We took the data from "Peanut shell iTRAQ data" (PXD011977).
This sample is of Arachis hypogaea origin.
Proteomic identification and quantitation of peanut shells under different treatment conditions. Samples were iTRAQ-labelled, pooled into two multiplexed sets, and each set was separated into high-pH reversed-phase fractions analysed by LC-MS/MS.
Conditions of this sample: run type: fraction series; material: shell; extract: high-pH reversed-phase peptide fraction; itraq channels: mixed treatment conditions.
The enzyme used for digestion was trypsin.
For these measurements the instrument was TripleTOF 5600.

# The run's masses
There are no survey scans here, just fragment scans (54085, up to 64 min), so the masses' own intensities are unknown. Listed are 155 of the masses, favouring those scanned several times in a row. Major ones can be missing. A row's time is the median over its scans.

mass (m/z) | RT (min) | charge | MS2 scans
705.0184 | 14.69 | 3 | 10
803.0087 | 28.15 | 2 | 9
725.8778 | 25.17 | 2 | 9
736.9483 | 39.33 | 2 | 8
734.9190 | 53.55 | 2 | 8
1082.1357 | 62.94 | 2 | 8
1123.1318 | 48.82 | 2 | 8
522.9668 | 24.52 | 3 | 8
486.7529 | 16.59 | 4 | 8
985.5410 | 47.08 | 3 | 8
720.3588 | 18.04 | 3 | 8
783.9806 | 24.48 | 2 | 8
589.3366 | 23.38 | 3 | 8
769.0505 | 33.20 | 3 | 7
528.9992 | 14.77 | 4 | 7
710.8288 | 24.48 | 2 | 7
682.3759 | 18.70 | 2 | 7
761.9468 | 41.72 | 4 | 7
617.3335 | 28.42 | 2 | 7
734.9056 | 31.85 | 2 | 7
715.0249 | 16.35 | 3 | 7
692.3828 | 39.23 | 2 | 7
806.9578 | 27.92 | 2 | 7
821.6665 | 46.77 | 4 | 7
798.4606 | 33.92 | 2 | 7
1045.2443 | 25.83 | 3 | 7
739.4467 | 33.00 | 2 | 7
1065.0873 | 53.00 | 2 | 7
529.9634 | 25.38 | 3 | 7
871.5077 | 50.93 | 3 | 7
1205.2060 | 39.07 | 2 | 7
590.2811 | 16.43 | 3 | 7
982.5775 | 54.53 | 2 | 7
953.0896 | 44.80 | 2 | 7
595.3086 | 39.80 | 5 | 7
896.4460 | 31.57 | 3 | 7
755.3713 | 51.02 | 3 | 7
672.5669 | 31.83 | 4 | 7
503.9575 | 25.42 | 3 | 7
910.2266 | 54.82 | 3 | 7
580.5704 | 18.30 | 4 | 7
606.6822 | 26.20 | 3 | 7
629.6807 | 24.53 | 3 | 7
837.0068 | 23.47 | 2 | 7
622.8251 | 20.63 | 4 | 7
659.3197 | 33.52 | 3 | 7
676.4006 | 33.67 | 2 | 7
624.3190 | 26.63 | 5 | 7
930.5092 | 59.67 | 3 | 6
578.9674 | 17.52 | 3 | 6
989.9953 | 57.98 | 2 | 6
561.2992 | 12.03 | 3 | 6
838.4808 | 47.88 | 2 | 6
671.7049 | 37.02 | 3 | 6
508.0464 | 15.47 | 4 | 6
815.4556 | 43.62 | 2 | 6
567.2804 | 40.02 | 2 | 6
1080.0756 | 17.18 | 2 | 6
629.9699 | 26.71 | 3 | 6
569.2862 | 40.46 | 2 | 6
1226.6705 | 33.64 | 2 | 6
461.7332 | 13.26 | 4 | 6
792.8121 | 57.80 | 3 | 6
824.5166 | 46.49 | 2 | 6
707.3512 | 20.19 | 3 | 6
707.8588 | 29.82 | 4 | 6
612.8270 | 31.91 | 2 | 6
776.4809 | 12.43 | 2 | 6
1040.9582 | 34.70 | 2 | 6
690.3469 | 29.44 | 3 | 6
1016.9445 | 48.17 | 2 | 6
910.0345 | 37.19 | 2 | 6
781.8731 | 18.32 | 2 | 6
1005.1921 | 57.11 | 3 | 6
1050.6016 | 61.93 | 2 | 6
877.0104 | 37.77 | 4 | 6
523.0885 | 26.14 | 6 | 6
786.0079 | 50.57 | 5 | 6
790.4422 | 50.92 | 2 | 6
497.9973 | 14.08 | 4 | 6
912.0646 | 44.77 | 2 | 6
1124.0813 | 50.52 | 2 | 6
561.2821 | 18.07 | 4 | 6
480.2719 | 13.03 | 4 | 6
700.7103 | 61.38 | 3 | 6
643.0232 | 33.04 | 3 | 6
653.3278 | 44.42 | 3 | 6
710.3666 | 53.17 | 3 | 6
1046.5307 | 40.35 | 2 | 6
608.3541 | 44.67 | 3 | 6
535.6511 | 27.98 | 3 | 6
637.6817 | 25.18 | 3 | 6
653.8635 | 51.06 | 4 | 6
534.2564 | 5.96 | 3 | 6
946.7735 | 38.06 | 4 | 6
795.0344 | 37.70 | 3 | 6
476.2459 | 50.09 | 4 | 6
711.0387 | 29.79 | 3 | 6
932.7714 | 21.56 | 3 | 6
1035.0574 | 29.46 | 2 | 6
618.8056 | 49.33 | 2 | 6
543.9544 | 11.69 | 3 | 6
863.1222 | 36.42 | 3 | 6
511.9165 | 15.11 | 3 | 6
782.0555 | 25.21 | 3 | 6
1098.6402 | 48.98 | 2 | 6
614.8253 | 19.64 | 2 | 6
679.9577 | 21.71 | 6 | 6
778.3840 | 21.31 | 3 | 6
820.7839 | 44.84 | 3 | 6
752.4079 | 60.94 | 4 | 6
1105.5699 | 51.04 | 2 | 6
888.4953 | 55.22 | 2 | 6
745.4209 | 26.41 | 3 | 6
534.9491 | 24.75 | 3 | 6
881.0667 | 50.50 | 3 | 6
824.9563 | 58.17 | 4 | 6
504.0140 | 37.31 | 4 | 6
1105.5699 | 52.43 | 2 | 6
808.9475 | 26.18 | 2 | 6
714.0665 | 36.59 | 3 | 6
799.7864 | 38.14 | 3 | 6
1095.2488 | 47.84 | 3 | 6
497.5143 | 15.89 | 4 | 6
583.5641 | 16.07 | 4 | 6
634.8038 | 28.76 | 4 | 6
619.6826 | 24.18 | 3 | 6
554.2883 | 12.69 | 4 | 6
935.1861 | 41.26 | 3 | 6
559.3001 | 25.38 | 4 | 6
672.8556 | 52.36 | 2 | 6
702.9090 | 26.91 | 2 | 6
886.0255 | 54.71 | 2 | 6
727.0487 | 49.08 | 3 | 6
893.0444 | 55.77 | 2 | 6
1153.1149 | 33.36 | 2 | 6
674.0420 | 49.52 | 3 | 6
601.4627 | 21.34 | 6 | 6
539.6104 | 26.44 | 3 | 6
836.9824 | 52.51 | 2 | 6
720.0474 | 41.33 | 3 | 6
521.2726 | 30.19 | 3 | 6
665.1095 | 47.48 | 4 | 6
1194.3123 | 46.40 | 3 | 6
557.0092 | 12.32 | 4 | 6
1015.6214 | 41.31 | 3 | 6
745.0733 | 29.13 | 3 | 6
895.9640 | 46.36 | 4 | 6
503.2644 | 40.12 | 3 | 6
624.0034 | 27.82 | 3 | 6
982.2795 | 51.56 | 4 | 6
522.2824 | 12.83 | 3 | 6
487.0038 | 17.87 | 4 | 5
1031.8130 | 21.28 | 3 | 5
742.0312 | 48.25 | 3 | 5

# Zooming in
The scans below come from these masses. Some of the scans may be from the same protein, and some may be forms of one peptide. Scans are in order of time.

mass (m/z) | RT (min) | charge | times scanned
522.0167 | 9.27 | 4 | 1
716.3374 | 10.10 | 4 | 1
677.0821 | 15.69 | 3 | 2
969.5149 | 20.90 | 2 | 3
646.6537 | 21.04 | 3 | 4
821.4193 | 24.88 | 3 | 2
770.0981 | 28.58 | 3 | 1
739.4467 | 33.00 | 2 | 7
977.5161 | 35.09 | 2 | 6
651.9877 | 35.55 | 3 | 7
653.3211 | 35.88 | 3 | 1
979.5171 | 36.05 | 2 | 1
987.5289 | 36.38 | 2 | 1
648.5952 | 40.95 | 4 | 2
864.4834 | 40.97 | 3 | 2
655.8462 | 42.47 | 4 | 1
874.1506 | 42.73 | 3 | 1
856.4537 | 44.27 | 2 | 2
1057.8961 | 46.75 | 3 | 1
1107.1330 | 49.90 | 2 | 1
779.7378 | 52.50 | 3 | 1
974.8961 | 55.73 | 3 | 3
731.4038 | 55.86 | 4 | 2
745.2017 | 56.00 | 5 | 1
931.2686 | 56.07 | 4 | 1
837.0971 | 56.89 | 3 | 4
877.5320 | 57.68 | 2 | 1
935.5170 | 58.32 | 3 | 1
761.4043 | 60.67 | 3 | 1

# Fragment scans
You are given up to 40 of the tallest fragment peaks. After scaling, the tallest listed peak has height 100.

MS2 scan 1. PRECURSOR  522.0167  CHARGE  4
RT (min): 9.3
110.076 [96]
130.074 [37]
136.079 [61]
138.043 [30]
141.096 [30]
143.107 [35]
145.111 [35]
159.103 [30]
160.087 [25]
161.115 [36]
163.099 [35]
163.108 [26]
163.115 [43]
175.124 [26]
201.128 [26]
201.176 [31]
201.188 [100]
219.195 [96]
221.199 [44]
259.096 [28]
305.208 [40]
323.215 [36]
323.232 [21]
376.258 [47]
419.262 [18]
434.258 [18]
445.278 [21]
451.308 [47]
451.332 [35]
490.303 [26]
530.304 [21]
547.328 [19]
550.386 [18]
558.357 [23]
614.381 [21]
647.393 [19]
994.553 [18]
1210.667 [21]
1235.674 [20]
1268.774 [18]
Likeliest peptide: no confident match

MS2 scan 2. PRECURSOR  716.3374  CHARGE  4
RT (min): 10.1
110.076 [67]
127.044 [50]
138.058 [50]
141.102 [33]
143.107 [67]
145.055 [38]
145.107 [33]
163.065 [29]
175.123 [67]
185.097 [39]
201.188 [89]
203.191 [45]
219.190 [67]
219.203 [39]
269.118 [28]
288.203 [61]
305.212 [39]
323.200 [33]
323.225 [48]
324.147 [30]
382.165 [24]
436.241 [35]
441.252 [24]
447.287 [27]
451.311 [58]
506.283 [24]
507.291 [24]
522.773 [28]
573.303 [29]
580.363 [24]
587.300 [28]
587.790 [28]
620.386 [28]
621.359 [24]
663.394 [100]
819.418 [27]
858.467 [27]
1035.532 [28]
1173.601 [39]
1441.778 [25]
Likeliest peptide: [+304.2054]-MAITHADEPGNC[+57.0215]PEPSSTPDK[+304.2054] - 90%
Source protein: Purple acid phosphatase (Ahy_A04g021420, A0A445DKP4)
Fragment ions: {"305.212": "intact tag", "323.200": "y3-H2O²⁺", "451.311": "y1", "507.291": "b2", "522.773": "b7²⁺", "587.300": "b8²⁺", "620.386": "b3", "663.394": "y3", "858.467": "b5", "1173.601": "b8"}

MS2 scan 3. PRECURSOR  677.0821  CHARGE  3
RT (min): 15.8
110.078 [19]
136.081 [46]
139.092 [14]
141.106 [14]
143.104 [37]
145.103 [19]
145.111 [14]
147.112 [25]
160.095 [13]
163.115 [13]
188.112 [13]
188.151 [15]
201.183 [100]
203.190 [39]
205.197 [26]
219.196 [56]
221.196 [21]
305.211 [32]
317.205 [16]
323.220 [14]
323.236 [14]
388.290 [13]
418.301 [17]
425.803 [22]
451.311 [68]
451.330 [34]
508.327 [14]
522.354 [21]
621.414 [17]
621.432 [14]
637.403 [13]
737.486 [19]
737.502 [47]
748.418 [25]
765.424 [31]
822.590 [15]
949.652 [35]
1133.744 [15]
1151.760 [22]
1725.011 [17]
Likeliest peptide: [+304.2054]-K[+304.2054]IVTTLNEAK[+304.2054] - 99%
Source protein: Triosephosphate isomerase (Ahy_A08g039181, A0A445BVJ1)
Fragment ions: {"305.211": "intact tag", "425.803": "b2²⁺", "451.311": "y1", "522.354": "y2", "737.502": "b1", "748.418": "y4-NH3", "765.424": "y4", "822.590": "a2", "949.652": "b3", "1133.744": "b5-H2O", "1151.760": "b5"}

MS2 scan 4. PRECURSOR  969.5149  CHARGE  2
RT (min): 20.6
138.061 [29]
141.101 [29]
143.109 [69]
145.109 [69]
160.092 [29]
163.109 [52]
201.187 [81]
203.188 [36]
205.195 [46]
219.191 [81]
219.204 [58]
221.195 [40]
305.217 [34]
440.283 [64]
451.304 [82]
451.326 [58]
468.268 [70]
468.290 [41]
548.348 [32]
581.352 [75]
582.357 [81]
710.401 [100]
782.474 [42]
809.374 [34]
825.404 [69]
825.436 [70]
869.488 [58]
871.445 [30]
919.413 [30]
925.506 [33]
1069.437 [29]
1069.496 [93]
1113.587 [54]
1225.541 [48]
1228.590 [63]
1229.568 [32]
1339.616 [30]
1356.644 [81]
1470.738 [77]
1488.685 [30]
Likeliest peptide: [+304.2054]-YLEDEDSSLMK[+304.2054] - 99%
Source protein: Uncharacterized protein (Ahy_A06g026658, A0A444YHD0)
Fragment ions: {"440.283": "a1", "451.326": "y1", "468.268": "b1", "581.352": "b2", "582.357": "y2", "710.401": "b3", "782.474": "y4", "825.436": "b4", "1069.496": "b6", "1113.587": "y7", "1225.541": "b8-H2O", "1228.590": "y8", "1339.616": "y9-H2O", "1356.644": "b9", "1470.738": "y10"}

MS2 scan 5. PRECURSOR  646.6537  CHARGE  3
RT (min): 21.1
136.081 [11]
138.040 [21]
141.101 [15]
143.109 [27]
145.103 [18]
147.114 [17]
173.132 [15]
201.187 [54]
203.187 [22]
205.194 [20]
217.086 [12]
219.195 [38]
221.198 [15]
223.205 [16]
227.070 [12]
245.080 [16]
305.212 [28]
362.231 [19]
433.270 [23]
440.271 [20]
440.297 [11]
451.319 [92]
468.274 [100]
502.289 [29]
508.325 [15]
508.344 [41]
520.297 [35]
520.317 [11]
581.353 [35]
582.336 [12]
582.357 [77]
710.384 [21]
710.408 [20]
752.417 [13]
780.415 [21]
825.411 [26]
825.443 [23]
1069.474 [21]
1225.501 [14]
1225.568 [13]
The same neutral mass as scan 4, in a different charge state. Recurring here: scan 4's b1, b2, b3, b4, y1 and y2.
Likeliest peptide: [+304.2054]-YLEDEDSSLMK[+304.2054] - 99%
Source protein: Uncharacterized protein (Ahy_A06g026658, A0A444YHD0)
Fragment ions: {"305.212": "intact tag", "451.319": "y1", "468.274": "b1", "581.353": "b2", "582.357": "y2", "710.408": "b3", "825.443": "b4", "1225.568": "b8-H2O"}

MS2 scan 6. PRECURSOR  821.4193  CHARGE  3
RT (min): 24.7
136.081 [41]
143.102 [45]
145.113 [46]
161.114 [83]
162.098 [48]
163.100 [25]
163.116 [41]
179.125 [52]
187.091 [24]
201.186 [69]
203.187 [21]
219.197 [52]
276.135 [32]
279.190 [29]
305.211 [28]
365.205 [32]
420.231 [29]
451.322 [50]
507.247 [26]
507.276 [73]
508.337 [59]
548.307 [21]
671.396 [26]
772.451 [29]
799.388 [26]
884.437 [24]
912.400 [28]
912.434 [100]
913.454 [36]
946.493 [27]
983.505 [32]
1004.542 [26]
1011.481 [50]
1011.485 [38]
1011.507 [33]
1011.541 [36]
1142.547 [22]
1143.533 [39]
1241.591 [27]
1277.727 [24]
Likeliest peptide: [+304.2054]-SDYQNVMVFQSSTYGK[+304.2054] - 99%
Source protein: spermidine synthase (Ahy_B05g078290, A0A444Z6Q9)
Fragment ions: {"305.211": "intact tag", "451.322": "y1", "507.276": "b2", "508.337": "y2", "671.396": "y3", "772.451": "y4", "884.437": "a5", "912.434": "b5", "983.505": "a6", "1011.507": "b6", "1142.547": "b7", "1241.591": "b8"}

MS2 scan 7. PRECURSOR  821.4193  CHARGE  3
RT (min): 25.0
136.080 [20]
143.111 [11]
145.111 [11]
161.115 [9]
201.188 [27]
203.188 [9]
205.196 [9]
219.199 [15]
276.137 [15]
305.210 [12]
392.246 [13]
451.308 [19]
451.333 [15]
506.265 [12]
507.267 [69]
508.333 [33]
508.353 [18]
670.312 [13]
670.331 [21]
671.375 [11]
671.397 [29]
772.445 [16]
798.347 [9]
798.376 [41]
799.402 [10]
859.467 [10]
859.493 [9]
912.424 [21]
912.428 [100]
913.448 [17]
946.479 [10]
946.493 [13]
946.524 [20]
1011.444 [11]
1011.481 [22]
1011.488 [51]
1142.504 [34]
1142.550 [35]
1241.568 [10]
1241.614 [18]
Same precursor as scan 6 and at about the same time. The peaks in common include scan 6's b2, b5, b6, b7, b8, y2, y3 and y4.
Likeliest peptide: [+304.2054]-SDYQNVMVFQSSTYGK[+304.2054] - 99%
Source protein: spermidine synthase (Ahy_B05g078290, A0A444Z6Q9)
Fragment ions: {"305.210": "intact tag", "392.246": "b1", "451.308": "y1", "507.267": "b2", "508.333": "y2", "670.331": "b3", "671.397": "y3", "772.445": "y4", "798.376": "b4", "859.493": "y5", "912.428": "b5", "946.524": "y6", "1011.488": "b6", "1142.550": "b7", "1241.614": "b8"}

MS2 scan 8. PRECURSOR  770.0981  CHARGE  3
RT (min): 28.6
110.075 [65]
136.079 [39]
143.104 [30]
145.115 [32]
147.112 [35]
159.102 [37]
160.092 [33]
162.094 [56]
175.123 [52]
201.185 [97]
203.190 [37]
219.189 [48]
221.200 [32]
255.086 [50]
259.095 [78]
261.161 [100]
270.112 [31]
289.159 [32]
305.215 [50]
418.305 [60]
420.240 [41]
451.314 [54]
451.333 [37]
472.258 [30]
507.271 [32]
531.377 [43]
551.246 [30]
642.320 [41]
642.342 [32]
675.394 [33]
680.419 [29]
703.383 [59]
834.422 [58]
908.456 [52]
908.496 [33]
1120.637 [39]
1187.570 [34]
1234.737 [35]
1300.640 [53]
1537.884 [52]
Likeliest peptide: [+304.2054]-DSPVMHITDLTIASAK[+304.2054] isolated at M+1 - 90%
Source protein: Ribonuclease (Ahy_B03g063846, A0A444ZY78)
Fragment ions: {"420.240": "b1", "451.314": "y1", "507.271": "b2", "675.394": "a4", "680.419": "y4", "703.383": "b4", "834.422": "b5", "1300.640": "b9"}

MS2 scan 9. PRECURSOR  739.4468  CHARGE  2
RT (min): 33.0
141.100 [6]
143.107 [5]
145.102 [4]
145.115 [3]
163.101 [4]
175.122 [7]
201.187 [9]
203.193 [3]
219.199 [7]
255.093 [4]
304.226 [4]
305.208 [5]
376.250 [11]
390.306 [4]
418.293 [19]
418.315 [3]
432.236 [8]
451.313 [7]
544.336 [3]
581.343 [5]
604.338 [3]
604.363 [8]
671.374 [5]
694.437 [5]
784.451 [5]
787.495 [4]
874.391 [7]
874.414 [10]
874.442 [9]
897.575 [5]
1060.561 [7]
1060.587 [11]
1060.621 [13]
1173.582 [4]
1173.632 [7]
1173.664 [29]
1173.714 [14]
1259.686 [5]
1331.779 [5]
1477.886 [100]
Likeliest peptide: [+304.2054]-LYLINSPVVR - 90%
Source protein: isoleucine--tRNA ligase (Ahy_A05g024756, A0A445D7A9)
Fragment ions: {"175.122": "y1", "305.208": "intact tag", "390.306": "a1", "418.293": "b1", "671.374": "y6", "694.437": "b3", "784.451": "y7", "1060.621": "y9", "1477.886": "precursor"}

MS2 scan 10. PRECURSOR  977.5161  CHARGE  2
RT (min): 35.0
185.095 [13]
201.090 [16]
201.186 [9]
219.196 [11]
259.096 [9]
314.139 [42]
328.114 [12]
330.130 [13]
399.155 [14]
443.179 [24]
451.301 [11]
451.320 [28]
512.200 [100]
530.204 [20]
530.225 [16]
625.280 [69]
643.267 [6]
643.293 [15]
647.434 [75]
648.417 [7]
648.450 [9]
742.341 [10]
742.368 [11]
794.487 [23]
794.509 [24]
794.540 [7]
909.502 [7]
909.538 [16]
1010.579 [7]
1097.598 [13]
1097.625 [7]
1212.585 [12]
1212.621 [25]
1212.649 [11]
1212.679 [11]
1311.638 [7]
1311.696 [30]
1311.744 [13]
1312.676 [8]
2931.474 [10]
Likeliest peptide: [+42.0106]-AAEESIVDSTDFPVK[+304.2054] - 99%
Source protein: spermidine synthase (Ahy_B05g078290, A0A444Z6Q9)
Fragment ions: {"185.095": "b2", "314.139": "b3", "330.130": "int AEE", "443.179": "b4", "451.320": "y1", "512.200": "b5-H2O", "530.204": "b5", "625.280": "b6-H2O", "643.293": "b6", "647.434": "y3", "742.368": "b7", "794.509": "y4", "909.538": "y5", "1010.579": "y6", "1097.625": "y7", "1212.649": "y8", "1311.696": "y9"}

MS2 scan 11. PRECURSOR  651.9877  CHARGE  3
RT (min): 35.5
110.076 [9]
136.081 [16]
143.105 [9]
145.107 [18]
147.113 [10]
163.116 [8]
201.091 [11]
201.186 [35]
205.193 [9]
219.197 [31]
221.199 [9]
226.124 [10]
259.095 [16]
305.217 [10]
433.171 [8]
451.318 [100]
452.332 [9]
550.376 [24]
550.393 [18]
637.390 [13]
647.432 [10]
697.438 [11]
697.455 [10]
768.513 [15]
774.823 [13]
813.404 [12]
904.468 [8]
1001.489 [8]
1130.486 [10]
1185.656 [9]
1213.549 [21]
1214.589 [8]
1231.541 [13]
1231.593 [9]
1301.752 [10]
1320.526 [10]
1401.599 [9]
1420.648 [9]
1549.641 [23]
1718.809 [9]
Likeliest peptide: [+42.0106]-AAEESIVDSTDFPVK[+304.2054] - 60%
Source protein: spermidine synthase (Ahy_B05g078290, A0A444Z6Q9), if the peptide is right
Fragment ions: {"451.318": "y1", "550.393": "y2", "647.432": "y3"}

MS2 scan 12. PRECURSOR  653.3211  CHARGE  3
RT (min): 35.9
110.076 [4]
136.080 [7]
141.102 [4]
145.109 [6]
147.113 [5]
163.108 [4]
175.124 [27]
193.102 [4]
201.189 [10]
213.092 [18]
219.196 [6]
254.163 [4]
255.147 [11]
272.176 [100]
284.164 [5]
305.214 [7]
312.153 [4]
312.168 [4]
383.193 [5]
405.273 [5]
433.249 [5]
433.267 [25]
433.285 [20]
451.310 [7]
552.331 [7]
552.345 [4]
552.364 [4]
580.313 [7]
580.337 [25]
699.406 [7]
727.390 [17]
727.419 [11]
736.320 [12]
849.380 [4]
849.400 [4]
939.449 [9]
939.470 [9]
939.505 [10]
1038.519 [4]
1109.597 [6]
Likeliest peptide: [+304.2054]-QFFPDVAIGYEDPR - 99%
Source protein: spermidine synthase (Ahy_B05g078290, A0A444Z6Q9)
Fragment ions: {"255.147": "y2-NH3", "272.176": "y2", "312.153": "int PDV", "383.193": "int PDVA", "405.273": "a1", "433.267": "b1", "552.345": "a2", "580.337": "b2", "699.406": "a3", "727.419": "b3", "736.320": "y6", "849.400": "y7", "939.470": "b5", "1109.597": "b7"}

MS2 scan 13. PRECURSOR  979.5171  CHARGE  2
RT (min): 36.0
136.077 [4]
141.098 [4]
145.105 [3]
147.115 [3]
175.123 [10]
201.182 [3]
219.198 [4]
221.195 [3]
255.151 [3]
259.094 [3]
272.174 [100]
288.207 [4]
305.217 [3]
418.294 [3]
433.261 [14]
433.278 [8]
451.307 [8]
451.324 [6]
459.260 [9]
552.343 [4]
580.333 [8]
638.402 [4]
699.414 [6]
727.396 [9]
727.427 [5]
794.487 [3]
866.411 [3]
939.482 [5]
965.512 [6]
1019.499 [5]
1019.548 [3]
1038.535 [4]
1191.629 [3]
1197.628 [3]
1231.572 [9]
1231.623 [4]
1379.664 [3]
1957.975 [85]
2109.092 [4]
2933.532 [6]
The same neutral mass as scan 12, in a different charge state and at about the same time. Shared peaks include scan 12's b1, b2, b5 and y2.
Likeliest peptide: [+304.2054]-QFFPDVAIGYEDPR - 90%
Source protein: spermidine synthase (Ahy_B05g078290, A0A444Z6Q9)
Fragment ions: {"136.077": "imm Y", "272.174": "y2", "433.278": "b1", "552.343": "a2", "580.333": "b2", "699.414": "a3", "727.396": "b3", "939.482": "b5", "1019.499": "y9", "1038.535": "b6", "1231.572": "y11", "1957.975": "precursor"}

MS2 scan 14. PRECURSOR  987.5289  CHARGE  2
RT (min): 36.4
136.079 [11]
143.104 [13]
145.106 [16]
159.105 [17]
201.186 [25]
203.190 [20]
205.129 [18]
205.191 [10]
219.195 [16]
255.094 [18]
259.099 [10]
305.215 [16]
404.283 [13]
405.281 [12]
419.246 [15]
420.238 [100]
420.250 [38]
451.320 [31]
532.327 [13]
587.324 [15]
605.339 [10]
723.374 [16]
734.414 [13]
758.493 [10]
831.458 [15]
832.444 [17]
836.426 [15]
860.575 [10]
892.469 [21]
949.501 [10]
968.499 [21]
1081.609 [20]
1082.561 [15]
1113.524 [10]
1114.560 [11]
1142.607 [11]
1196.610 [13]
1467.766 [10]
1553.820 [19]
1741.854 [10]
Likeliest peptide: [+304.2054]-DPFLDLHPEVSMLR isolated at M+1 - 99%
Source protein: Uncharacterized protein (Ahy_A06g028190, A0A445CQH5)
Fragment ions: {"419.246": "y3", "420.238": "b1", "587.324": "y5-H2O", "605.339": "y5", "892.469": "b5", "968.499": "y8", "1142.607": "b7", "1196.610": "y10", "1467.766": "b10", "1553.820": "y13"}

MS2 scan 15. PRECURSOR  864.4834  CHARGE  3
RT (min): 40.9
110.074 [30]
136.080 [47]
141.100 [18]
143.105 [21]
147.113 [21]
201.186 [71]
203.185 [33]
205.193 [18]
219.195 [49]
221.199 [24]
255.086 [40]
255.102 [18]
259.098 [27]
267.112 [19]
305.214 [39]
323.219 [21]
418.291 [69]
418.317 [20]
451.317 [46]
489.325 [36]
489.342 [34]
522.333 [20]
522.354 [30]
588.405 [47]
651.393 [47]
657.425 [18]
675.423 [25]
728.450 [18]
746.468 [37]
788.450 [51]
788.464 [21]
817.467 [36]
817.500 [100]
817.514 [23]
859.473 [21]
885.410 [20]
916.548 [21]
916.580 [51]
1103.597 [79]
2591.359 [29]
Likeliest peptide: [+304.2054]-LAVSAAVAESVADPFAHEAK[+304.2054] - 99%
Source protein: Ribonuclease (Ahy_B03g063846, A0A444ZY78)
Fragment ions: {"110.074": "imm H", "305.214": "intact tag", "418.291": "b1", "451.317": "y1", "489.342": "b2", "522.354": "y2", "588.405": "b3", "651.393": "y3", "657.425": "b4-H2O", "675.423": "b4", "728.450": "b5-H2O", "746.468": "b5", "788.450": "y4", "817.514": "b6", "916.580": "b7", "1103.597": "y7"}

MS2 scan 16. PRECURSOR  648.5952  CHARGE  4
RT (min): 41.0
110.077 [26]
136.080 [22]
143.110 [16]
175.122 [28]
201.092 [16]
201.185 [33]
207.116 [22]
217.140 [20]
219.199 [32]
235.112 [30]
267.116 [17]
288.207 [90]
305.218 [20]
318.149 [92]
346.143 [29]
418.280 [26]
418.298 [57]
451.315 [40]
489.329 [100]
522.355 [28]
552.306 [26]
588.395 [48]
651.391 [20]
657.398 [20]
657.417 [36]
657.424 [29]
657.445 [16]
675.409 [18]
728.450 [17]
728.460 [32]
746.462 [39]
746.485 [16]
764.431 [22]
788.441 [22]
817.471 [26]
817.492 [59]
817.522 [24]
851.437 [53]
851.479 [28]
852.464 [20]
Same neutral mass as scan 15, at another charge and at about the same time. Shared peaks include scan 15's b1, b3, b5, y1, y2, y3 and y4.
Likeliest peptide: [+304.2054]-LAVSAAVAESVADPFAHEAK[+304.2054] - 90%
Source protein: Ribonuclease (Ahy_B03g063846, A0A444ZY78)
Fragment ions: {"418.298": "b1", "451.315": "y1", "489.329": "b2", "522.355": "y2", "552.306": "y7²⁺", "588.395": "b3", "651.391": "y3", "657.424": "b4-H2O", "728.460": "b5-H2O", "746.462": "b5", "788.441": "y4", "817.492": "b6"}

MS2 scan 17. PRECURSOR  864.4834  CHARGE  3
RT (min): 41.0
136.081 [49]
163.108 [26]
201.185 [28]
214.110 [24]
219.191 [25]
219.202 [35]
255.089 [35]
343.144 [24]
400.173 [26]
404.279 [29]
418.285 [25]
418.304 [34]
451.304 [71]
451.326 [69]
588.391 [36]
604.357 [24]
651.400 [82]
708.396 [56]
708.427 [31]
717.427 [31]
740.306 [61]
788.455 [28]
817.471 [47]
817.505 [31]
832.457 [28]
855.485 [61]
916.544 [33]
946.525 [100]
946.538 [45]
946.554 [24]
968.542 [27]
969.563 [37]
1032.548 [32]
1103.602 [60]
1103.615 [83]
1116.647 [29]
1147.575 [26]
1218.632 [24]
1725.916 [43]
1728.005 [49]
Same precursor as scan 15 and at about the same time. Shared peaks include scan 15's b3, b6, y1, y3, y4 and y7.
Likeliest peptide: [+304.2054]-LAVSAAVAESVADPFAHEAK[+304.2054] - 90%
Source protein: Ribonuclease (Ahy_B03g063846, A0A444ZY78)
Fragment ions: {"418.304": "b1", "451.326": "y1", "588.391": "b3", "651.400": "y3", "788.455": "y4", "817.505": "b6", "1103.615": "y7", "1116.647": "b9", "1218.632": "y8"}

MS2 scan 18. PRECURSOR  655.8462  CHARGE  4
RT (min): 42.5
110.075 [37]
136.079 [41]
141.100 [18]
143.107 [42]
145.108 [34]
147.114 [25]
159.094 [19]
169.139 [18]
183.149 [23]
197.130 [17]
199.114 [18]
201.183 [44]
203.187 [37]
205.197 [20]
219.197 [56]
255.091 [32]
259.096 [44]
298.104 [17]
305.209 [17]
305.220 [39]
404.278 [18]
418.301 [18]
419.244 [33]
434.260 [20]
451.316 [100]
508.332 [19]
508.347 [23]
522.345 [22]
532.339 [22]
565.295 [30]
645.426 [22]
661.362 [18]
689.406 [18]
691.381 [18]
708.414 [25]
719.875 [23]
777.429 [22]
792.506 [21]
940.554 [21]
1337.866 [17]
Likeliest peptide: [+304.2054]-EMVIVHPDVNFLDDIAGK[+304.2054] - 90%
Source protein: isoleucine--tRNA ligase (Ahy_A05g024756, A0A445D7A9)
Fragment ions: {"434.260": "b1", "451.316": "y1", "508.347": "y2", "565.295": "b2", "719.875": "b10²⁺"}

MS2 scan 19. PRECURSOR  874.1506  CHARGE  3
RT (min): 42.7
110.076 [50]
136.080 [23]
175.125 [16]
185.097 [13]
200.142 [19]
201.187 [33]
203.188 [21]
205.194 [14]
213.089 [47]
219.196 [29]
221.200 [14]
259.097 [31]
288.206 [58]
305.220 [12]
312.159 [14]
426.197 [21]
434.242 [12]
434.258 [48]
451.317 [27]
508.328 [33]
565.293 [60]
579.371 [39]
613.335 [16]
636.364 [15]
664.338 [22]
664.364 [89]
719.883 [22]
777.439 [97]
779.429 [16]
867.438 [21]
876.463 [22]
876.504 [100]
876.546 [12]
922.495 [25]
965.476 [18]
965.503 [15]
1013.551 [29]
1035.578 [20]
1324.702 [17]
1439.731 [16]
Same neutral mass as scan 18, in a different charge state and at about the same time. Shared peaks include that scan's b1, b2, b10²⁺ and y1.
Likeliest peptide: [+304.2054]-EMVIVHPDVNFLDDIAGK[+304.2054] - 99%
Source protein: isoleucine--tRNA ligase (Ahy_A05g024756, A0A445D7A9)
Fragment ions: {"426.197": "int PDVN", "434.258": "b1", "451.317": "y1", "565.293": "b2", "579.371": "y3", "613.335": "b8²⁺", "636.364": "a3", "664.364": "b3", "719.883": "b10²⁺", "777.439": "b4", "876.504": "b5", "922.495": "y14²⁺", "1324.702": "b9"}

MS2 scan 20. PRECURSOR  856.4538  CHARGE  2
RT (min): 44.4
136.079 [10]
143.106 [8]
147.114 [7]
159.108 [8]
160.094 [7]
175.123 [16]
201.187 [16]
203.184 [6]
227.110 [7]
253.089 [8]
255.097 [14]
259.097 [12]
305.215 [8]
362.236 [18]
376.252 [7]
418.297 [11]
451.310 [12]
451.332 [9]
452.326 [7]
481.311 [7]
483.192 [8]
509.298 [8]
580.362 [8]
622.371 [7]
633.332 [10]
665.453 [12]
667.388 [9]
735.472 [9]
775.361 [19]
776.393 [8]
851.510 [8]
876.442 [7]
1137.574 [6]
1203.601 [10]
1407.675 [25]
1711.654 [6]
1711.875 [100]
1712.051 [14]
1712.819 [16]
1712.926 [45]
Likeliest peptide: [+304.2054]-GFLISDWEGLDR - 90%
Source protein: Uncharacterized protein (Ahy_B01g051872, A0A445AN76)
Fragment ions: {"305.215": "intact tag", "362.236": "b1", "481.311": "a2", "509.298": "b2", "735.472": "b4", "775.361": "y6", "1203.601": "y10"}

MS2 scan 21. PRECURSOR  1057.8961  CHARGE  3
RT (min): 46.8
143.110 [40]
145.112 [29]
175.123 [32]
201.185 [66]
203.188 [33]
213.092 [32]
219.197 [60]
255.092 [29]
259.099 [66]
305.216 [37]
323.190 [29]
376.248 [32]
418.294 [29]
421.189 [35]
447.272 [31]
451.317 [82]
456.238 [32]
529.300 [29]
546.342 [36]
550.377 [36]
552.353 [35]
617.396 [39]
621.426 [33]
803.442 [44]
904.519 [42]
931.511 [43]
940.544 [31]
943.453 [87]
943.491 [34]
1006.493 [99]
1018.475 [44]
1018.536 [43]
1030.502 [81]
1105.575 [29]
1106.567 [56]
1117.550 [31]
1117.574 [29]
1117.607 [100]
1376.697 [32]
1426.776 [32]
Likeliest peptide: [+304.2054]-AAVAWGAGEPLVMEEVQVSPPNSMEIR - 60%
Source protein: alcohol dehydrogenase (Ahy_A05g023670, A0A445D485), if the peptide is right
Fragment ions: {"376.248": "b1", "617.396": "b4", "943.453": "y8", "1030.502": "y9", "1117.607": "b9", "1426.776": "b12"}

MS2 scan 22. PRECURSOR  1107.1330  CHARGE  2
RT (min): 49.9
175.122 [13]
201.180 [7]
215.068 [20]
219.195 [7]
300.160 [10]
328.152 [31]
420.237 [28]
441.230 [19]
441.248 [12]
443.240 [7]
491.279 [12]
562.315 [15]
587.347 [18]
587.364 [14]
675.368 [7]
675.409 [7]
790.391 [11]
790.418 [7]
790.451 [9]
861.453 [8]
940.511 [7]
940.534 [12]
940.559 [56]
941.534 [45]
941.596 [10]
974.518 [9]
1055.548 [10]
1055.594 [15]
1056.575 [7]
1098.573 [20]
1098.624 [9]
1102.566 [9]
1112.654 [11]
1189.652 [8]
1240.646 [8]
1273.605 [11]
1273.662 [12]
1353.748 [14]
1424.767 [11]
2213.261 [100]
Likeliest peptide: [+304.2054]-DAALNAIQSPLLDIGIER - 90%
Source protein: Uncharacterized protein (Ahy_A06g028190, A0A445CQH5)
Fragment ions: {"175.122": "y1", "420.237": "b1", "491.279": "b2", "562.315": "b3", "587.347": "y5", "675.409": "b4", "1098.624": "precursor-NH3²⁺", "1353.748": "y12", "2213.261": "precursor"}

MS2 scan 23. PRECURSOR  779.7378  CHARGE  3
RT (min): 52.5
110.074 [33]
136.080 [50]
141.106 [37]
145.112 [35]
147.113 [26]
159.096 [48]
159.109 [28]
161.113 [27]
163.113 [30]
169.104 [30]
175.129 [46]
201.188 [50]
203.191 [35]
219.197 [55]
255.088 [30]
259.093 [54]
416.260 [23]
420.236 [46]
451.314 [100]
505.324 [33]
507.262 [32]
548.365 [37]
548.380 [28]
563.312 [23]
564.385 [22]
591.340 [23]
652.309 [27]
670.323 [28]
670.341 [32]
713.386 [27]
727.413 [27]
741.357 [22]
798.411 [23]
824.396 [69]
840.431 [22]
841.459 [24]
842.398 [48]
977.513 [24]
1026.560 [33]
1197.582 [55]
Likeliest peptide: [+304.2054]-DSYATLALGNWNYFAAVR isolated at M+1 - 85%
Source protein: Uncharacterized protein (Ahy_B03g065430, A0A445A1L1)
Fragment ions: {"416.260": "y4", "420.236": "b1", "507.262": "b2", "652.309": "b3-H2O", "670.341": "b3", "741.357": "b4", "798.411": "y14²⁺", "824.396": "b5-H2O", "840.431": "y7", "1026.560": "b7", "1197.582": "y10"}

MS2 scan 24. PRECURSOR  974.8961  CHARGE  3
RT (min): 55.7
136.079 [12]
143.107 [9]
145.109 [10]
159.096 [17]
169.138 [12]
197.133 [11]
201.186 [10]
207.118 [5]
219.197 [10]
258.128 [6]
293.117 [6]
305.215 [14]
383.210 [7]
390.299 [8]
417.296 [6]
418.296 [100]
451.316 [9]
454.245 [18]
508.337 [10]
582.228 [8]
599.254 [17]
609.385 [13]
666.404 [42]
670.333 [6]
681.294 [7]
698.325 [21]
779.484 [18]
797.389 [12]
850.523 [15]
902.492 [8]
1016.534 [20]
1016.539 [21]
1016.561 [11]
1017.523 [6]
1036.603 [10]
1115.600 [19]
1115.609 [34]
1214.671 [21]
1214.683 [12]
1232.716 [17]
Likeliest peptide: [+304.2054]-IPSWNNVVLAYEPVWAIGTGK[+304.2054] - 99%
Source protein: Triosephosphate isomerase (Ahy_A08g039181, A0A445BVJ1)
Fragment ions: {"390.299": "a1", "418.296": "b1", "451.316": "y1", "454.245": "int PVWA", "508.337": "y2", "599.254": "int PSWNN", "609.385": "y3", "666.404": "y4", "698.325": "int PSWNNV", "779.484": "y5", "850.523": "y6", "902.492": "b5", "1016.539": "b6", "1036.603": "y7", "1115.609": "b7", "1214.683": "b8", "1232.716": "y9"}

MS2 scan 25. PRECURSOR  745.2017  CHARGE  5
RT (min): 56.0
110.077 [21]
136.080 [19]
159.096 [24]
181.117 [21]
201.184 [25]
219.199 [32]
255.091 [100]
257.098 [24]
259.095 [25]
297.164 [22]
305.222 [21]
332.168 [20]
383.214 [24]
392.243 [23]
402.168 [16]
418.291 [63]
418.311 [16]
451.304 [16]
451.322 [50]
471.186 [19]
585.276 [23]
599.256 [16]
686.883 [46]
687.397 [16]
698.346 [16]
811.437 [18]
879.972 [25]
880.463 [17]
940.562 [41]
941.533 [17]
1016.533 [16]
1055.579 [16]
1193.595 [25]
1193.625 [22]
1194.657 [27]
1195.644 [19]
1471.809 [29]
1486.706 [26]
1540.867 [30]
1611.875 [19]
Likeliest peptide: [+304.2054]-K[+304.2054]GGAYTGEVSAEMLVNLSIPWVIIGHSER - 90%
Source protein: Triosephosphate isomerase (Ahy_A08g039181, A0A445BVJ1)
Fragment ions: {"585.276": "y5", "686.883": "b8²⁺", "698.346": "y6", "811.437": "y7", "879.972": "b12²⁺", "1193.625": "y10", "1471.809": "b9", "1540.867": "b10-H2O", "1611.875": "b11-H2O"}

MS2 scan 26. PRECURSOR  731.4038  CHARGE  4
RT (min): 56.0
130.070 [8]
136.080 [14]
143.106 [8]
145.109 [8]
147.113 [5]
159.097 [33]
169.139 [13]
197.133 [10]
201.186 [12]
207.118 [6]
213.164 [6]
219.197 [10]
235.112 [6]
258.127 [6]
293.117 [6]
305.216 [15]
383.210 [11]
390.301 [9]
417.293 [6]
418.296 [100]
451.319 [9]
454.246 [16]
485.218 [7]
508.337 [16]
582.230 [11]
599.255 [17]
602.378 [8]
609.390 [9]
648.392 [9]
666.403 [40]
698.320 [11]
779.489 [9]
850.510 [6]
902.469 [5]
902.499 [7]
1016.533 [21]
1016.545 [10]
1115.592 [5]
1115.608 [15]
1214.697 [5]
Same neutral mass as scan 24, in a different charge state and at about the same time. Shared peaks include that scan's b5, b6, b7, y1, y2, y3, y4 and y5.
Likeliest peptide: [+304.2054]-IPSWNNVVLAYEPVWAIGTGK[+304.2054] - 99%
Source protein: Triosephosphate isomerase (Ahy_A08g039181, A0A445BVJ1)
Fragment ions: {"390.301": "a1", "418.296": "b1", "451.319": "y1", "454.246": "int PVWA", "508.337": "y2", "599.255": "int PSWNN", "602.378": "b3", "609.390": "y3", "648.392": "y4-H2O", "666.403": "y4", "698.320": "int PSWNNV", "779.489": "y5", "902.499": "b5", "1016.545": "b6", "1115.608": "b7"}

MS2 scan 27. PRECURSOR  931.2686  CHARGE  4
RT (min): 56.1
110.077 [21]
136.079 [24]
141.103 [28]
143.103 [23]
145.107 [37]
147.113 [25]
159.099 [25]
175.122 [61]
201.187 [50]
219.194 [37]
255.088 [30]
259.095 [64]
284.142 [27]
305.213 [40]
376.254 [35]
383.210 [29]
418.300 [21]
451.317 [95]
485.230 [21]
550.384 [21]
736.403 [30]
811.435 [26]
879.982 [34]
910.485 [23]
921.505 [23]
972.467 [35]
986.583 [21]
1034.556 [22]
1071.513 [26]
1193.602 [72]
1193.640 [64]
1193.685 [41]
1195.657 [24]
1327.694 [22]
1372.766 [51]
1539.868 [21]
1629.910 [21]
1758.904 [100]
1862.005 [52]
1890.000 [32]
The same neutral mass as scan 25, in a different charge state and at about the same time. Recurring here: scan 25's b12²⁺, y7 and y10.
Likeliest peptide: [+304.2054]-K[+304.2054]GGAYTGEVSAEMLVNLSIPWVIIGHSER - 90%
Source protein: Triosephosphate isomerase (Ahy_A08g039181, A0A445BVJ1)
Fragment ions: {"175.122": "y1", "305.213": "intact tag", "811.435": "y7", "879.982": "b12²⁺", "1193.640": "y10", "1372.766": "b8", "1629.910": "b11", "1862.005": "a13", "1890.000": "b13"}

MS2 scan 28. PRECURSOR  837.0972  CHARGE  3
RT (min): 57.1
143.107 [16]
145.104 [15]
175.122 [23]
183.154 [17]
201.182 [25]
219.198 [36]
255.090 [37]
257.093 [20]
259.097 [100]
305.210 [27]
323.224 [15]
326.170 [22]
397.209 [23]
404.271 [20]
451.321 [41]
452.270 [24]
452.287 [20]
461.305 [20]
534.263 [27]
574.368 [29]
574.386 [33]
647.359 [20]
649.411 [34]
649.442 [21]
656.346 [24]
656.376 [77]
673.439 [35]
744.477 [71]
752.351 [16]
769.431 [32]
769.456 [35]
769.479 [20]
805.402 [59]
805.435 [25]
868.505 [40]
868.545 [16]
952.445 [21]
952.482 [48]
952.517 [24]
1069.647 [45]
Likeliest peptide: [+304.2054]-FGFIVMDGN[+0.9840]GTLFGTLSGNTR - 55%; else [+304.2054]-FGFIVMDGNGTLFGTLSGNTR isolated at M+1 - 30%
Source protein: eRF1/Pelota-like N-terminal domain-containing protein (Ahy_A06g029360, A0A445CT80)
Fragment ions for the leading candidate: {"175.122": "y1", "452.287": "b1", "534.263": "y5", "647.359": "y6", "656.376": "b3", "769.456": "b4", "805.402": "y8", "952.482": "y9"}

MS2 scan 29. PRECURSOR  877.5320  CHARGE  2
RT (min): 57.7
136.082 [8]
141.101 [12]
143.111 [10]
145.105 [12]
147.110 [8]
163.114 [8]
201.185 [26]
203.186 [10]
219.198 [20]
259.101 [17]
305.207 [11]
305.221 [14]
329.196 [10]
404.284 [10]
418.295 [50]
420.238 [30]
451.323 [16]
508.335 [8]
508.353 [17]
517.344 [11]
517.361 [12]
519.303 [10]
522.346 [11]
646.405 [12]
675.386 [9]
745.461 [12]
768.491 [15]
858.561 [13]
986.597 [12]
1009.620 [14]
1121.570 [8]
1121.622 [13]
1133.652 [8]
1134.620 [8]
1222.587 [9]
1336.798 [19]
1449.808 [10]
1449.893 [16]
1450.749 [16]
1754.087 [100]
Likeliest peptide: [+304.2054]-IVEVLQFIGK[+304.2054] - 99%
Source protein: AAA+ ATPase domain-containing protein (Ahy_B10g106119, A0A444X9T1)
Fragment ions: {"418.295": "b1", "451.323": "y1", "508.335": "y2", "517.361": "b2", "646.405": "b3", "768.491": "y4", "858.561": "b5", "1009.620": "y6", "1336.798": "y9", "1754.087": "precursor"}

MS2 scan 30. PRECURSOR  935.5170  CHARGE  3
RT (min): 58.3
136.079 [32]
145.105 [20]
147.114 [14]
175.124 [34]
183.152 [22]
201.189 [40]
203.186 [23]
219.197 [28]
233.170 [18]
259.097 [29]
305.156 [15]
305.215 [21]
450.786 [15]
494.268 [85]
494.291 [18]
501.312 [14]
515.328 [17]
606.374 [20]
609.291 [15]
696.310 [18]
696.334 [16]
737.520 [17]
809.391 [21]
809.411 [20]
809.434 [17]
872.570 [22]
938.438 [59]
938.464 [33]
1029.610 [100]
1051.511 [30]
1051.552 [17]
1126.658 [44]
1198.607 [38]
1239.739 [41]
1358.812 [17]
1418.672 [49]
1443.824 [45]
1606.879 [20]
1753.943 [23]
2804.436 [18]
Likeliest peptide: [+304.2054]-K[+304.2054]YEPLFGYFIELSDTAFR - 99%
Source protein: isoleucine--tRNA ligase (Ahy_A05g024756, A0A445D7A9)
Fragment ions: {"305.156": "y5²⁺", "450.786": "b2²⁺", "494.268": "y4", "609.291": "y5", "696.334": "y6", "737.520": "b1", "809.411": "y7", "872.570": "a2", "938.464": "y8", "1029.610": "b3", "1051.552": "y9", "1126.658": "b4", "1198.607": "y10", "1239.739": "b5", "1418.672": "y12", "1443.824": "b7", "1606.879": "b8", "1753.943": "b9"}

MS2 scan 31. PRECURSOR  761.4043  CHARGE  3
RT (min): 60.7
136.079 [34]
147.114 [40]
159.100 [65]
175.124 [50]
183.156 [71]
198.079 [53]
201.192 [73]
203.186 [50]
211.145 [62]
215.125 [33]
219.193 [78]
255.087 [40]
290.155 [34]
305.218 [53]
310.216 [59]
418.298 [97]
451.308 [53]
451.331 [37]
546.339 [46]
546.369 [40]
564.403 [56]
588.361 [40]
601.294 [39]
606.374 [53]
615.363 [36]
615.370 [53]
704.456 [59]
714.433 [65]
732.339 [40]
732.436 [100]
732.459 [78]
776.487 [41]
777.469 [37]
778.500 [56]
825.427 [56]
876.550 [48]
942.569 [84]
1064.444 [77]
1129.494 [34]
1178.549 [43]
Likeliest peptide: [+304.2054]-IQSVPLVIGQFM[+15.9949]EMVDR - 35%; else [+304.2054]-IQSVPLVIGQFMEM[+15.9949]VDR - 25%; else [+304.2054]-IQRQGNLNFGDSMWRR - 5%
Source protein: 26S proteasome regulatory subunit 6B homolog (Ahy_A01g003134, A0A445ESM3), if the peptide is right
Fragment ions for the leading candidate: {"418.298": "b1", "615.370": "b3-H2O", "704.456": "a4", "714.433": "b4-H2O", "732.339": "y6-CH4SO", "732.459": "b4", "825.427": "y14²⁺"}

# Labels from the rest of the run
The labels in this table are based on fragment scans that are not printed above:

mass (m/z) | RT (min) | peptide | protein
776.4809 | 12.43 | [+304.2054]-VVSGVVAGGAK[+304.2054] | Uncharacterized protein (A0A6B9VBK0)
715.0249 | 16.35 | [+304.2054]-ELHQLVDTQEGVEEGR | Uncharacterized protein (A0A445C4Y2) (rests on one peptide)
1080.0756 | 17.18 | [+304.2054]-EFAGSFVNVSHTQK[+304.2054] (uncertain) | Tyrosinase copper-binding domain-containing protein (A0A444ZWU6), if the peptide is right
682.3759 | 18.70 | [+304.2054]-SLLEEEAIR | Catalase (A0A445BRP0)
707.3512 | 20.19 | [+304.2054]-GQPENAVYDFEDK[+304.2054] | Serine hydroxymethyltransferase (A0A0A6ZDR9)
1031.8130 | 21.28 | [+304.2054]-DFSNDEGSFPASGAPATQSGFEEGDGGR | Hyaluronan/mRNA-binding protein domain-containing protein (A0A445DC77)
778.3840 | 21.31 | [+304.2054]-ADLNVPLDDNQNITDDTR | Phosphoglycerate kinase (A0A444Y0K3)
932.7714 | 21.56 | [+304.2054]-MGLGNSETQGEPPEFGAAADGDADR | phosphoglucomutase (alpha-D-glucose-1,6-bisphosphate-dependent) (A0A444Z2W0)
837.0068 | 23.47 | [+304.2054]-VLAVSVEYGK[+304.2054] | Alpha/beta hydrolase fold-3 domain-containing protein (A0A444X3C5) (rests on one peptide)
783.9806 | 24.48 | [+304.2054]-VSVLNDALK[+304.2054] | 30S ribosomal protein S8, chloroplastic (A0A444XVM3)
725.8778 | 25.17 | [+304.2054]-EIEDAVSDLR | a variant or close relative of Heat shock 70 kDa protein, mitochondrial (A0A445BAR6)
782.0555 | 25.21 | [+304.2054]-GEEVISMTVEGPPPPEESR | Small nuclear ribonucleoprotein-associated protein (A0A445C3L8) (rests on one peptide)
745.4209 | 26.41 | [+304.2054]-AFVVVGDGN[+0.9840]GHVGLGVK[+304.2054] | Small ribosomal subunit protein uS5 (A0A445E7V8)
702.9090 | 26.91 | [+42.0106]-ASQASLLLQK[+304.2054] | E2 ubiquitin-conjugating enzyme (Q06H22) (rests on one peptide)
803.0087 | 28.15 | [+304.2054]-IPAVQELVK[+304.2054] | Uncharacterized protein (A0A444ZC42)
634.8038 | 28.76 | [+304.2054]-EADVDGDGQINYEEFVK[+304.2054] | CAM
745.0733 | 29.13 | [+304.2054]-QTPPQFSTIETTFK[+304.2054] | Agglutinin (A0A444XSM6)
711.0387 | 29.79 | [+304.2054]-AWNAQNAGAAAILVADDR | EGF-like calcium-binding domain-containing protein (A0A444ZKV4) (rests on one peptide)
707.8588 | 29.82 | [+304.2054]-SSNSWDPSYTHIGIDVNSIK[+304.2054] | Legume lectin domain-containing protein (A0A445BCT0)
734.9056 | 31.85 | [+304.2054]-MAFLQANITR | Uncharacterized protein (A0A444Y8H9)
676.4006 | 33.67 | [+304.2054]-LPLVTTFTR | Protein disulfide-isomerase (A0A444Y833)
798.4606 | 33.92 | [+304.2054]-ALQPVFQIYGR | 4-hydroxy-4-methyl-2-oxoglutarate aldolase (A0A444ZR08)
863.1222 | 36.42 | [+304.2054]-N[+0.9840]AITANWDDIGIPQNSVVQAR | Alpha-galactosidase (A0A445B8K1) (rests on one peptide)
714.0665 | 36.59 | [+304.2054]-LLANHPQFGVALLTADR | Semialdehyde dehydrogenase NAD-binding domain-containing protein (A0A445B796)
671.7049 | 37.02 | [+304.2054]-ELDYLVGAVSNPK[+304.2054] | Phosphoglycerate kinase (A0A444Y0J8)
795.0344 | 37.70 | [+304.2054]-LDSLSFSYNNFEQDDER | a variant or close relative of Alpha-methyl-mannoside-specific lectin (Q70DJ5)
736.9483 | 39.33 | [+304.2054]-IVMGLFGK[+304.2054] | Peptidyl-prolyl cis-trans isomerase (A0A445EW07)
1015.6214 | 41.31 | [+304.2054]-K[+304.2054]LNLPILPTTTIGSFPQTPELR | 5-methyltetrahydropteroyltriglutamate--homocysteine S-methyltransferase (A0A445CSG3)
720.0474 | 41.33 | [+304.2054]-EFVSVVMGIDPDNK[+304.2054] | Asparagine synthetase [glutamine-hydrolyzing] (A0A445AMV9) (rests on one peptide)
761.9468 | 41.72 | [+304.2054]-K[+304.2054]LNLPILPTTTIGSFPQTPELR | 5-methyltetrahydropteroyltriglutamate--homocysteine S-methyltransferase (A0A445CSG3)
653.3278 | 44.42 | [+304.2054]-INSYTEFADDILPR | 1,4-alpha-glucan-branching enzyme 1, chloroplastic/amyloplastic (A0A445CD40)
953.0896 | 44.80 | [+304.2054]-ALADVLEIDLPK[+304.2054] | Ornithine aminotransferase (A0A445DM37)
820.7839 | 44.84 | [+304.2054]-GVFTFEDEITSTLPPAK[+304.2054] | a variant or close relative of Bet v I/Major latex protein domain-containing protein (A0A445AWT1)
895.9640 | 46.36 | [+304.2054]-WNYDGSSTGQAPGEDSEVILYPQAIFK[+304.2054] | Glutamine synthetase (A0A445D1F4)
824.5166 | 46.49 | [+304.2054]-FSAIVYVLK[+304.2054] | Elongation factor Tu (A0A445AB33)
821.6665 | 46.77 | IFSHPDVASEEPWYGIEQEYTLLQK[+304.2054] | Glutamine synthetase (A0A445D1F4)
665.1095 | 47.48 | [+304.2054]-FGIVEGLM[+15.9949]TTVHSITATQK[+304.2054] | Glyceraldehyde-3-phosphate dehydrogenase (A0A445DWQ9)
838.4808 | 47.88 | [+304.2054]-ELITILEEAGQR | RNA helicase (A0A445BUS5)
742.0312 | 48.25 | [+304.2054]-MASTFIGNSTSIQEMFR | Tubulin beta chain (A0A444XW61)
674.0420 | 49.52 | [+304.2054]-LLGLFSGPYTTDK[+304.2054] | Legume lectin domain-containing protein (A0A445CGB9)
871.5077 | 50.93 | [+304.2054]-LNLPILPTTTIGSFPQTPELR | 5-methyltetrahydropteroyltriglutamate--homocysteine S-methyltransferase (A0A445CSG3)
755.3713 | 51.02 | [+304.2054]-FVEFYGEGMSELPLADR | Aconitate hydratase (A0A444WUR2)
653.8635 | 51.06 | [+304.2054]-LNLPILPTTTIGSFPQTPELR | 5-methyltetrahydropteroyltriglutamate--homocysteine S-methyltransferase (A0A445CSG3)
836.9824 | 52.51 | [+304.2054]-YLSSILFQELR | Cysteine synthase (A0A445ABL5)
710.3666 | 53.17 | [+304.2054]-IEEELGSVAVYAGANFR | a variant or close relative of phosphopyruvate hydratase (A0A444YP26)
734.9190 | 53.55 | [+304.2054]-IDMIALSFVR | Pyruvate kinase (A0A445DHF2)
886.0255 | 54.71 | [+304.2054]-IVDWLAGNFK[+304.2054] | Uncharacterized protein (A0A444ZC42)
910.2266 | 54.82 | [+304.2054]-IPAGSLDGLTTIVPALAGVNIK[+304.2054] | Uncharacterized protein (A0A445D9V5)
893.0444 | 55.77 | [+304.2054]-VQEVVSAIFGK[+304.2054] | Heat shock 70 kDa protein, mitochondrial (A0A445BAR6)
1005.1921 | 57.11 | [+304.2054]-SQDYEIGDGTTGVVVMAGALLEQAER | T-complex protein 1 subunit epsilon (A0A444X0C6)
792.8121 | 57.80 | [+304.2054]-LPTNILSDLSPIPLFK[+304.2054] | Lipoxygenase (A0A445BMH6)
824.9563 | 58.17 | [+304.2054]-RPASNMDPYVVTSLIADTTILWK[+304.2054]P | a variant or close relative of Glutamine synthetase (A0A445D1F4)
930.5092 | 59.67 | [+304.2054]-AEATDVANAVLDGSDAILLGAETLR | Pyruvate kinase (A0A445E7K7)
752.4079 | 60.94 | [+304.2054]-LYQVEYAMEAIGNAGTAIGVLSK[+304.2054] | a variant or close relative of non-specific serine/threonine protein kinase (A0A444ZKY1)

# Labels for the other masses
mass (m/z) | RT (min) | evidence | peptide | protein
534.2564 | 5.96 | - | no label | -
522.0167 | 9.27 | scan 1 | no label | -
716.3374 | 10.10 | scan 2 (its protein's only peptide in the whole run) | [+304.2054]-MAITHADEPGNC[+57.0215]PEPSSTPDK[+304.2054] | Purple acid phosphatase (A0A445DKP4) (rests on one peptide)
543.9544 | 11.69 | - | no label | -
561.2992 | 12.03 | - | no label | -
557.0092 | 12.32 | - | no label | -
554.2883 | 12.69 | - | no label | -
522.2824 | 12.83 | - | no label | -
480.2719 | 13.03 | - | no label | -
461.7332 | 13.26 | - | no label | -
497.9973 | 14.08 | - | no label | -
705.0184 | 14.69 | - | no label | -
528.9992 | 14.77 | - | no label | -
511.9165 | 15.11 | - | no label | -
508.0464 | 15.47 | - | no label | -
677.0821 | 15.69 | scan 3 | [+304.2054]-K[+304.2054]IVTTLNEAK[+304.2054] | Triosephosphate isomerase (A0A445BVJ1)
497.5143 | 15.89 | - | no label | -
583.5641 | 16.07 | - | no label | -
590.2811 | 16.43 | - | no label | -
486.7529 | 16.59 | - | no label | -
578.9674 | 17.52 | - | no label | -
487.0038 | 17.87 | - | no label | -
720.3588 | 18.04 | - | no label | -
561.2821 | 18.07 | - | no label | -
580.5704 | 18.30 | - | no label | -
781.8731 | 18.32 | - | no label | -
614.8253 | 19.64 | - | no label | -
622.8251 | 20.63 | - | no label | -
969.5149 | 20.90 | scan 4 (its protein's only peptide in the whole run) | [+304.2054]-YLEDEDSSLMK[+304.2054] | Uncharacterized protein (A0A444YHD0) (rests on one peptide)
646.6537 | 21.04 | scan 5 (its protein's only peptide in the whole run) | [+304.2054]-YLEDEDSSLMK[+304.2054] | Uncharacterized protein (A0A444YHD0) (rests on one peptide)
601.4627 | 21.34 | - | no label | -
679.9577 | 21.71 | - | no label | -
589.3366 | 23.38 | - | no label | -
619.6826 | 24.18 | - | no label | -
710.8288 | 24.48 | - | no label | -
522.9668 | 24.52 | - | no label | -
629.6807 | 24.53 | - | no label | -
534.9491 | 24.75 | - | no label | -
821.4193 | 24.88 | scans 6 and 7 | [+304.2054]-SDYQNVMVFQSSTYGK[+304.2054] | spermidine synthase (A0A444Z6Q9)
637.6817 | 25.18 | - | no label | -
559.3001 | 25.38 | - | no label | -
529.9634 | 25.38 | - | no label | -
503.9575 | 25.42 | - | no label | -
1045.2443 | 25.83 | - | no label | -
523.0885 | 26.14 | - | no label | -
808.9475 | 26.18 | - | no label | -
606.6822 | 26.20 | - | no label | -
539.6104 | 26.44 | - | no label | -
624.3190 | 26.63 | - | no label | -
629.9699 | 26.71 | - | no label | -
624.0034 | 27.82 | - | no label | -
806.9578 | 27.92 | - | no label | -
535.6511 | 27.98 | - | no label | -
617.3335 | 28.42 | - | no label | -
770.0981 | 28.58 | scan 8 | [+304.2054]-DSPVMHITDLTIASAK[+304.2054] isolated at M+1 | Ribonuclease (A0A444ZY78)
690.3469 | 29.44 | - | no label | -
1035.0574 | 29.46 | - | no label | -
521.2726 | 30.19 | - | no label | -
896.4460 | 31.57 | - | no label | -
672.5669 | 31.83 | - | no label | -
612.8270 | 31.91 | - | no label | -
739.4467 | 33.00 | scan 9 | [+304.2054]-LYLINSPVVR | isoleucine--tRNA ligase (A0A445D7A9)
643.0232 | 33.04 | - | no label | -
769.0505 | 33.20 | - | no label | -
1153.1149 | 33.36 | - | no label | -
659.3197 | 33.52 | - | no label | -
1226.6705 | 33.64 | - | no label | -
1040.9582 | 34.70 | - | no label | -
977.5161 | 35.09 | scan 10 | [+42.0106]-AAEESIVDSTDFPVK[+304.2054] | spermidine synthase (A0A444Z6Q9)
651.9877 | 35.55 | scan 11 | [+42.0106]-AAEESIVDSTDFPVK[+304.2054] (uncertain) | spermidine synthase (A0A444Z6Q9), if the peptide is right
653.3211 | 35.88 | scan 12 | [+304.2054]-QFFPDVAIGYEDPR | spermidine synthase (A0A444Z6Q9)
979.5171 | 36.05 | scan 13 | [+304.2054]-QFFPDVAIGYEDPR | spermidine synthase (A0A444Z6Q9)
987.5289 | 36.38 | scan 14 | [+304.2054]-DPFLDLHPEVSMLR isolated at M+1 | Uncharacterized protein (A0A445CQH5)
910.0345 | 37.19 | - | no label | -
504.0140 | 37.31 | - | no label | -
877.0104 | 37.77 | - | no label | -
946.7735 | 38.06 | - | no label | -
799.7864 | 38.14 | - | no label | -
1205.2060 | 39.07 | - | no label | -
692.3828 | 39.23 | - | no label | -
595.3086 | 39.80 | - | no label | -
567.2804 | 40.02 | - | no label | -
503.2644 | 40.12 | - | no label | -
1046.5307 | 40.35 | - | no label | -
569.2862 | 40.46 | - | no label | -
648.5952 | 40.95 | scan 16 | [+304.2054]-LAVSAAVAESVADPFAHEAK[+304.2054] | Ribonuclease (A0A444ZY78)
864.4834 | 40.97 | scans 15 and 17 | [+304.2054]-LAVSAAVAESVADPFAHEAK[+304.2054] | Ribonuclease (A0A444ZY78)
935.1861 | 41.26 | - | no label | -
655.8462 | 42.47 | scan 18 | [+304.2054]-EMVIVHPDVNFLDDIAGK[+304.2054] | isoleucine--tRNA ligase (A0A445D7A9)
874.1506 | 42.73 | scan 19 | [+304.2054]-EMVIVHPDVNFLDDIAGK[+304.2054] | isoleucine--tRNA ligase (A0A445D7A9)
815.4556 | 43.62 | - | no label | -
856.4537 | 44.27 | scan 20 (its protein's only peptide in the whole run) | [+304.2054]-GFLISDWEGLDR | Uncharacterized protein (A0A445AN76) (rests on one peptide)
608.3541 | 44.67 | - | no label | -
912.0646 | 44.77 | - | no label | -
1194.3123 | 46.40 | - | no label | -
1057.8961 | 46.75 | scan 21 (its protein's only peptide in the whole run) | [+304.2054]-AAVAWGAGEPLVMEEVQVSPPNSMEIR (uncertain) | alcohol dehydrogenase (A0A445D485), if the peptide is right (rests on one peptide)
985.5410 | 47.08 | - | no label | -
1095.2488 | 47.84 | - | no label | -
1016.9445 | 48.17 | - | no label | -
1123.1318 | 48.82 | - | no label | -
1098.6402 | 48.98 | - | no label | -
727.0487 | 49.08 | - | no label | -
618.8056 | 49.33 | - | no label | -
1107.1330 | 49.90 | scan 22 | [+304.2054]-DAALNAIQSPLLDIGIER | Uncharacterized protein (A0A445CQH5)
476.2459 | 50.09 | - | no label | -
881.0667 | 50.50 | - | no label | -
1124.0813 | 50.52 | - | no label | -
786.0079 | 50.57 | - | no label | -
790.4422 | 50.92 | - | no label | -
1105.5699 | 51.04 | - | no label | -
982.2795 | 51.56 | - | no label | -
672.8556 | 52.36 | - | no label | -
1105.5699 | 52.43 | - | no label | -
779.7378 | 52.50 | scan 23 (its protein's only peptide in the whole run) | [+304.2054]-DSYATLALGNWNYFAAVR isolated at M+1 | Uncharacterized protein (A0A445A1L1) (rests on one peptide)
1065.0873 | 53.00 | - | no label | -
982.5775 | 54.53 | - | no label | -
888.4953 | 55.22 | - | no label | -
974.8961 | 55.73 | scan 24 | [+304.2054]-IPSWNNVVLAYEPVWAIGTGK[+304.2054] | Triosephosphate isomerase (A0A445BVJ1)
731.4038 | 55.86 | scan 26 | [+304.2054]-IPSWNNVVLAYEPVWAIGTGK[+304.2054] | Triosephosphate isomerase (A0A445BVJ1)
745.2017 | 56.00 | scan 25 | [+304.2054]-K[+304.2054]GGAYTGEVSAEMLVNLSIPWVIIGHSER | Triosephosphate isomerase (A0A445BVJ1)
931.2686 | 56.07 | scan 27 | [+304.2054]-K[+304.2054]GGAYTGEVSAEMLVNLSIPWVIIGHSER | Triosephosphate isomerase (A0A445BVJ1)
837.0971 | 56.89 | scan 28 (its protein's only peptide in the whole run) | [+304.2054]-FGFIVMDGN[+0.9840]GTLFGTLSGNTR (uncertain) | eRF1/Pelota-like N-terminal domain-containing protein (A0A445CT80) (rests on one peptide)
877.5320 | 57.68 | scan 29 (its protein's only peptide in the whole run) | [+304.2054]-IVEVLQFIGK[+304.2054] | AAA+ ATPase domain-containing protein (A0A444X9T1) (rests on one peptide)
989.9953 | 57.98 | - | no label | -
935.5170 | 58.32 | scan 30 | [+304.2054]-K[+304.2054]YEPLFGYFIELSDTAFR | isoleucine--tRNA ligase (A0A445D7A9)
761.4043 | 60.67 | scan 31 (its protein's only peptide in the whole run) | [+304.2054]-IQSVPLVIGQFM[+15.9949]EMVDR (only a guess) | 26S proteasome regulatory subunit 6B homolog (A0A445ESM3), if the peptide is right (rests on one peptide)
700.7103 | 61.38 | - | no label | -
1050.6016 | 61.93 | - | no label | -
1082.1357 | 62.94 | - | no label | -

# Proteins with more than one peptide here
- Scans 3, 24, 25, 26 and 27: 3 peptides of Triosephosphate isomerase (Ahy_A08g039181, A0A445BVJ1). These scans cover residues 22-31, 71-99 and 155-175 of its 253 residues.
- Scans 6, 7, 10, 12 and 13: 3 peptides of spermidine synthase (Ahy_B05g078290, A0A444Z6Q9). These scans cover residues 2-16, 92-107 and 181-194 of its 419 residues. Scan 11 may belong here too.
- Scans 8, 15, 16 and 17: 2 peptides of Ribonuclease (Ahy_B03g063846, A0A444ZY78). These scans cover residues 259-278 and 553-568 of its 983 residues.
- Scans 9, 18, 19 and 30: 3 peptides of isoleucine--tRNA ligase (Ahy_A05g024756, A0A445D7A9). These scans cover residues 322-339, 656-665 and 874-891 of its 1195 residues.
- Scans 14 and 22: 2 peptides of Uncharacterized protein (Ahy_A06g028190, A0A445CQH5). These scans cover residues 70-83 and 347-364 of its 477 residues.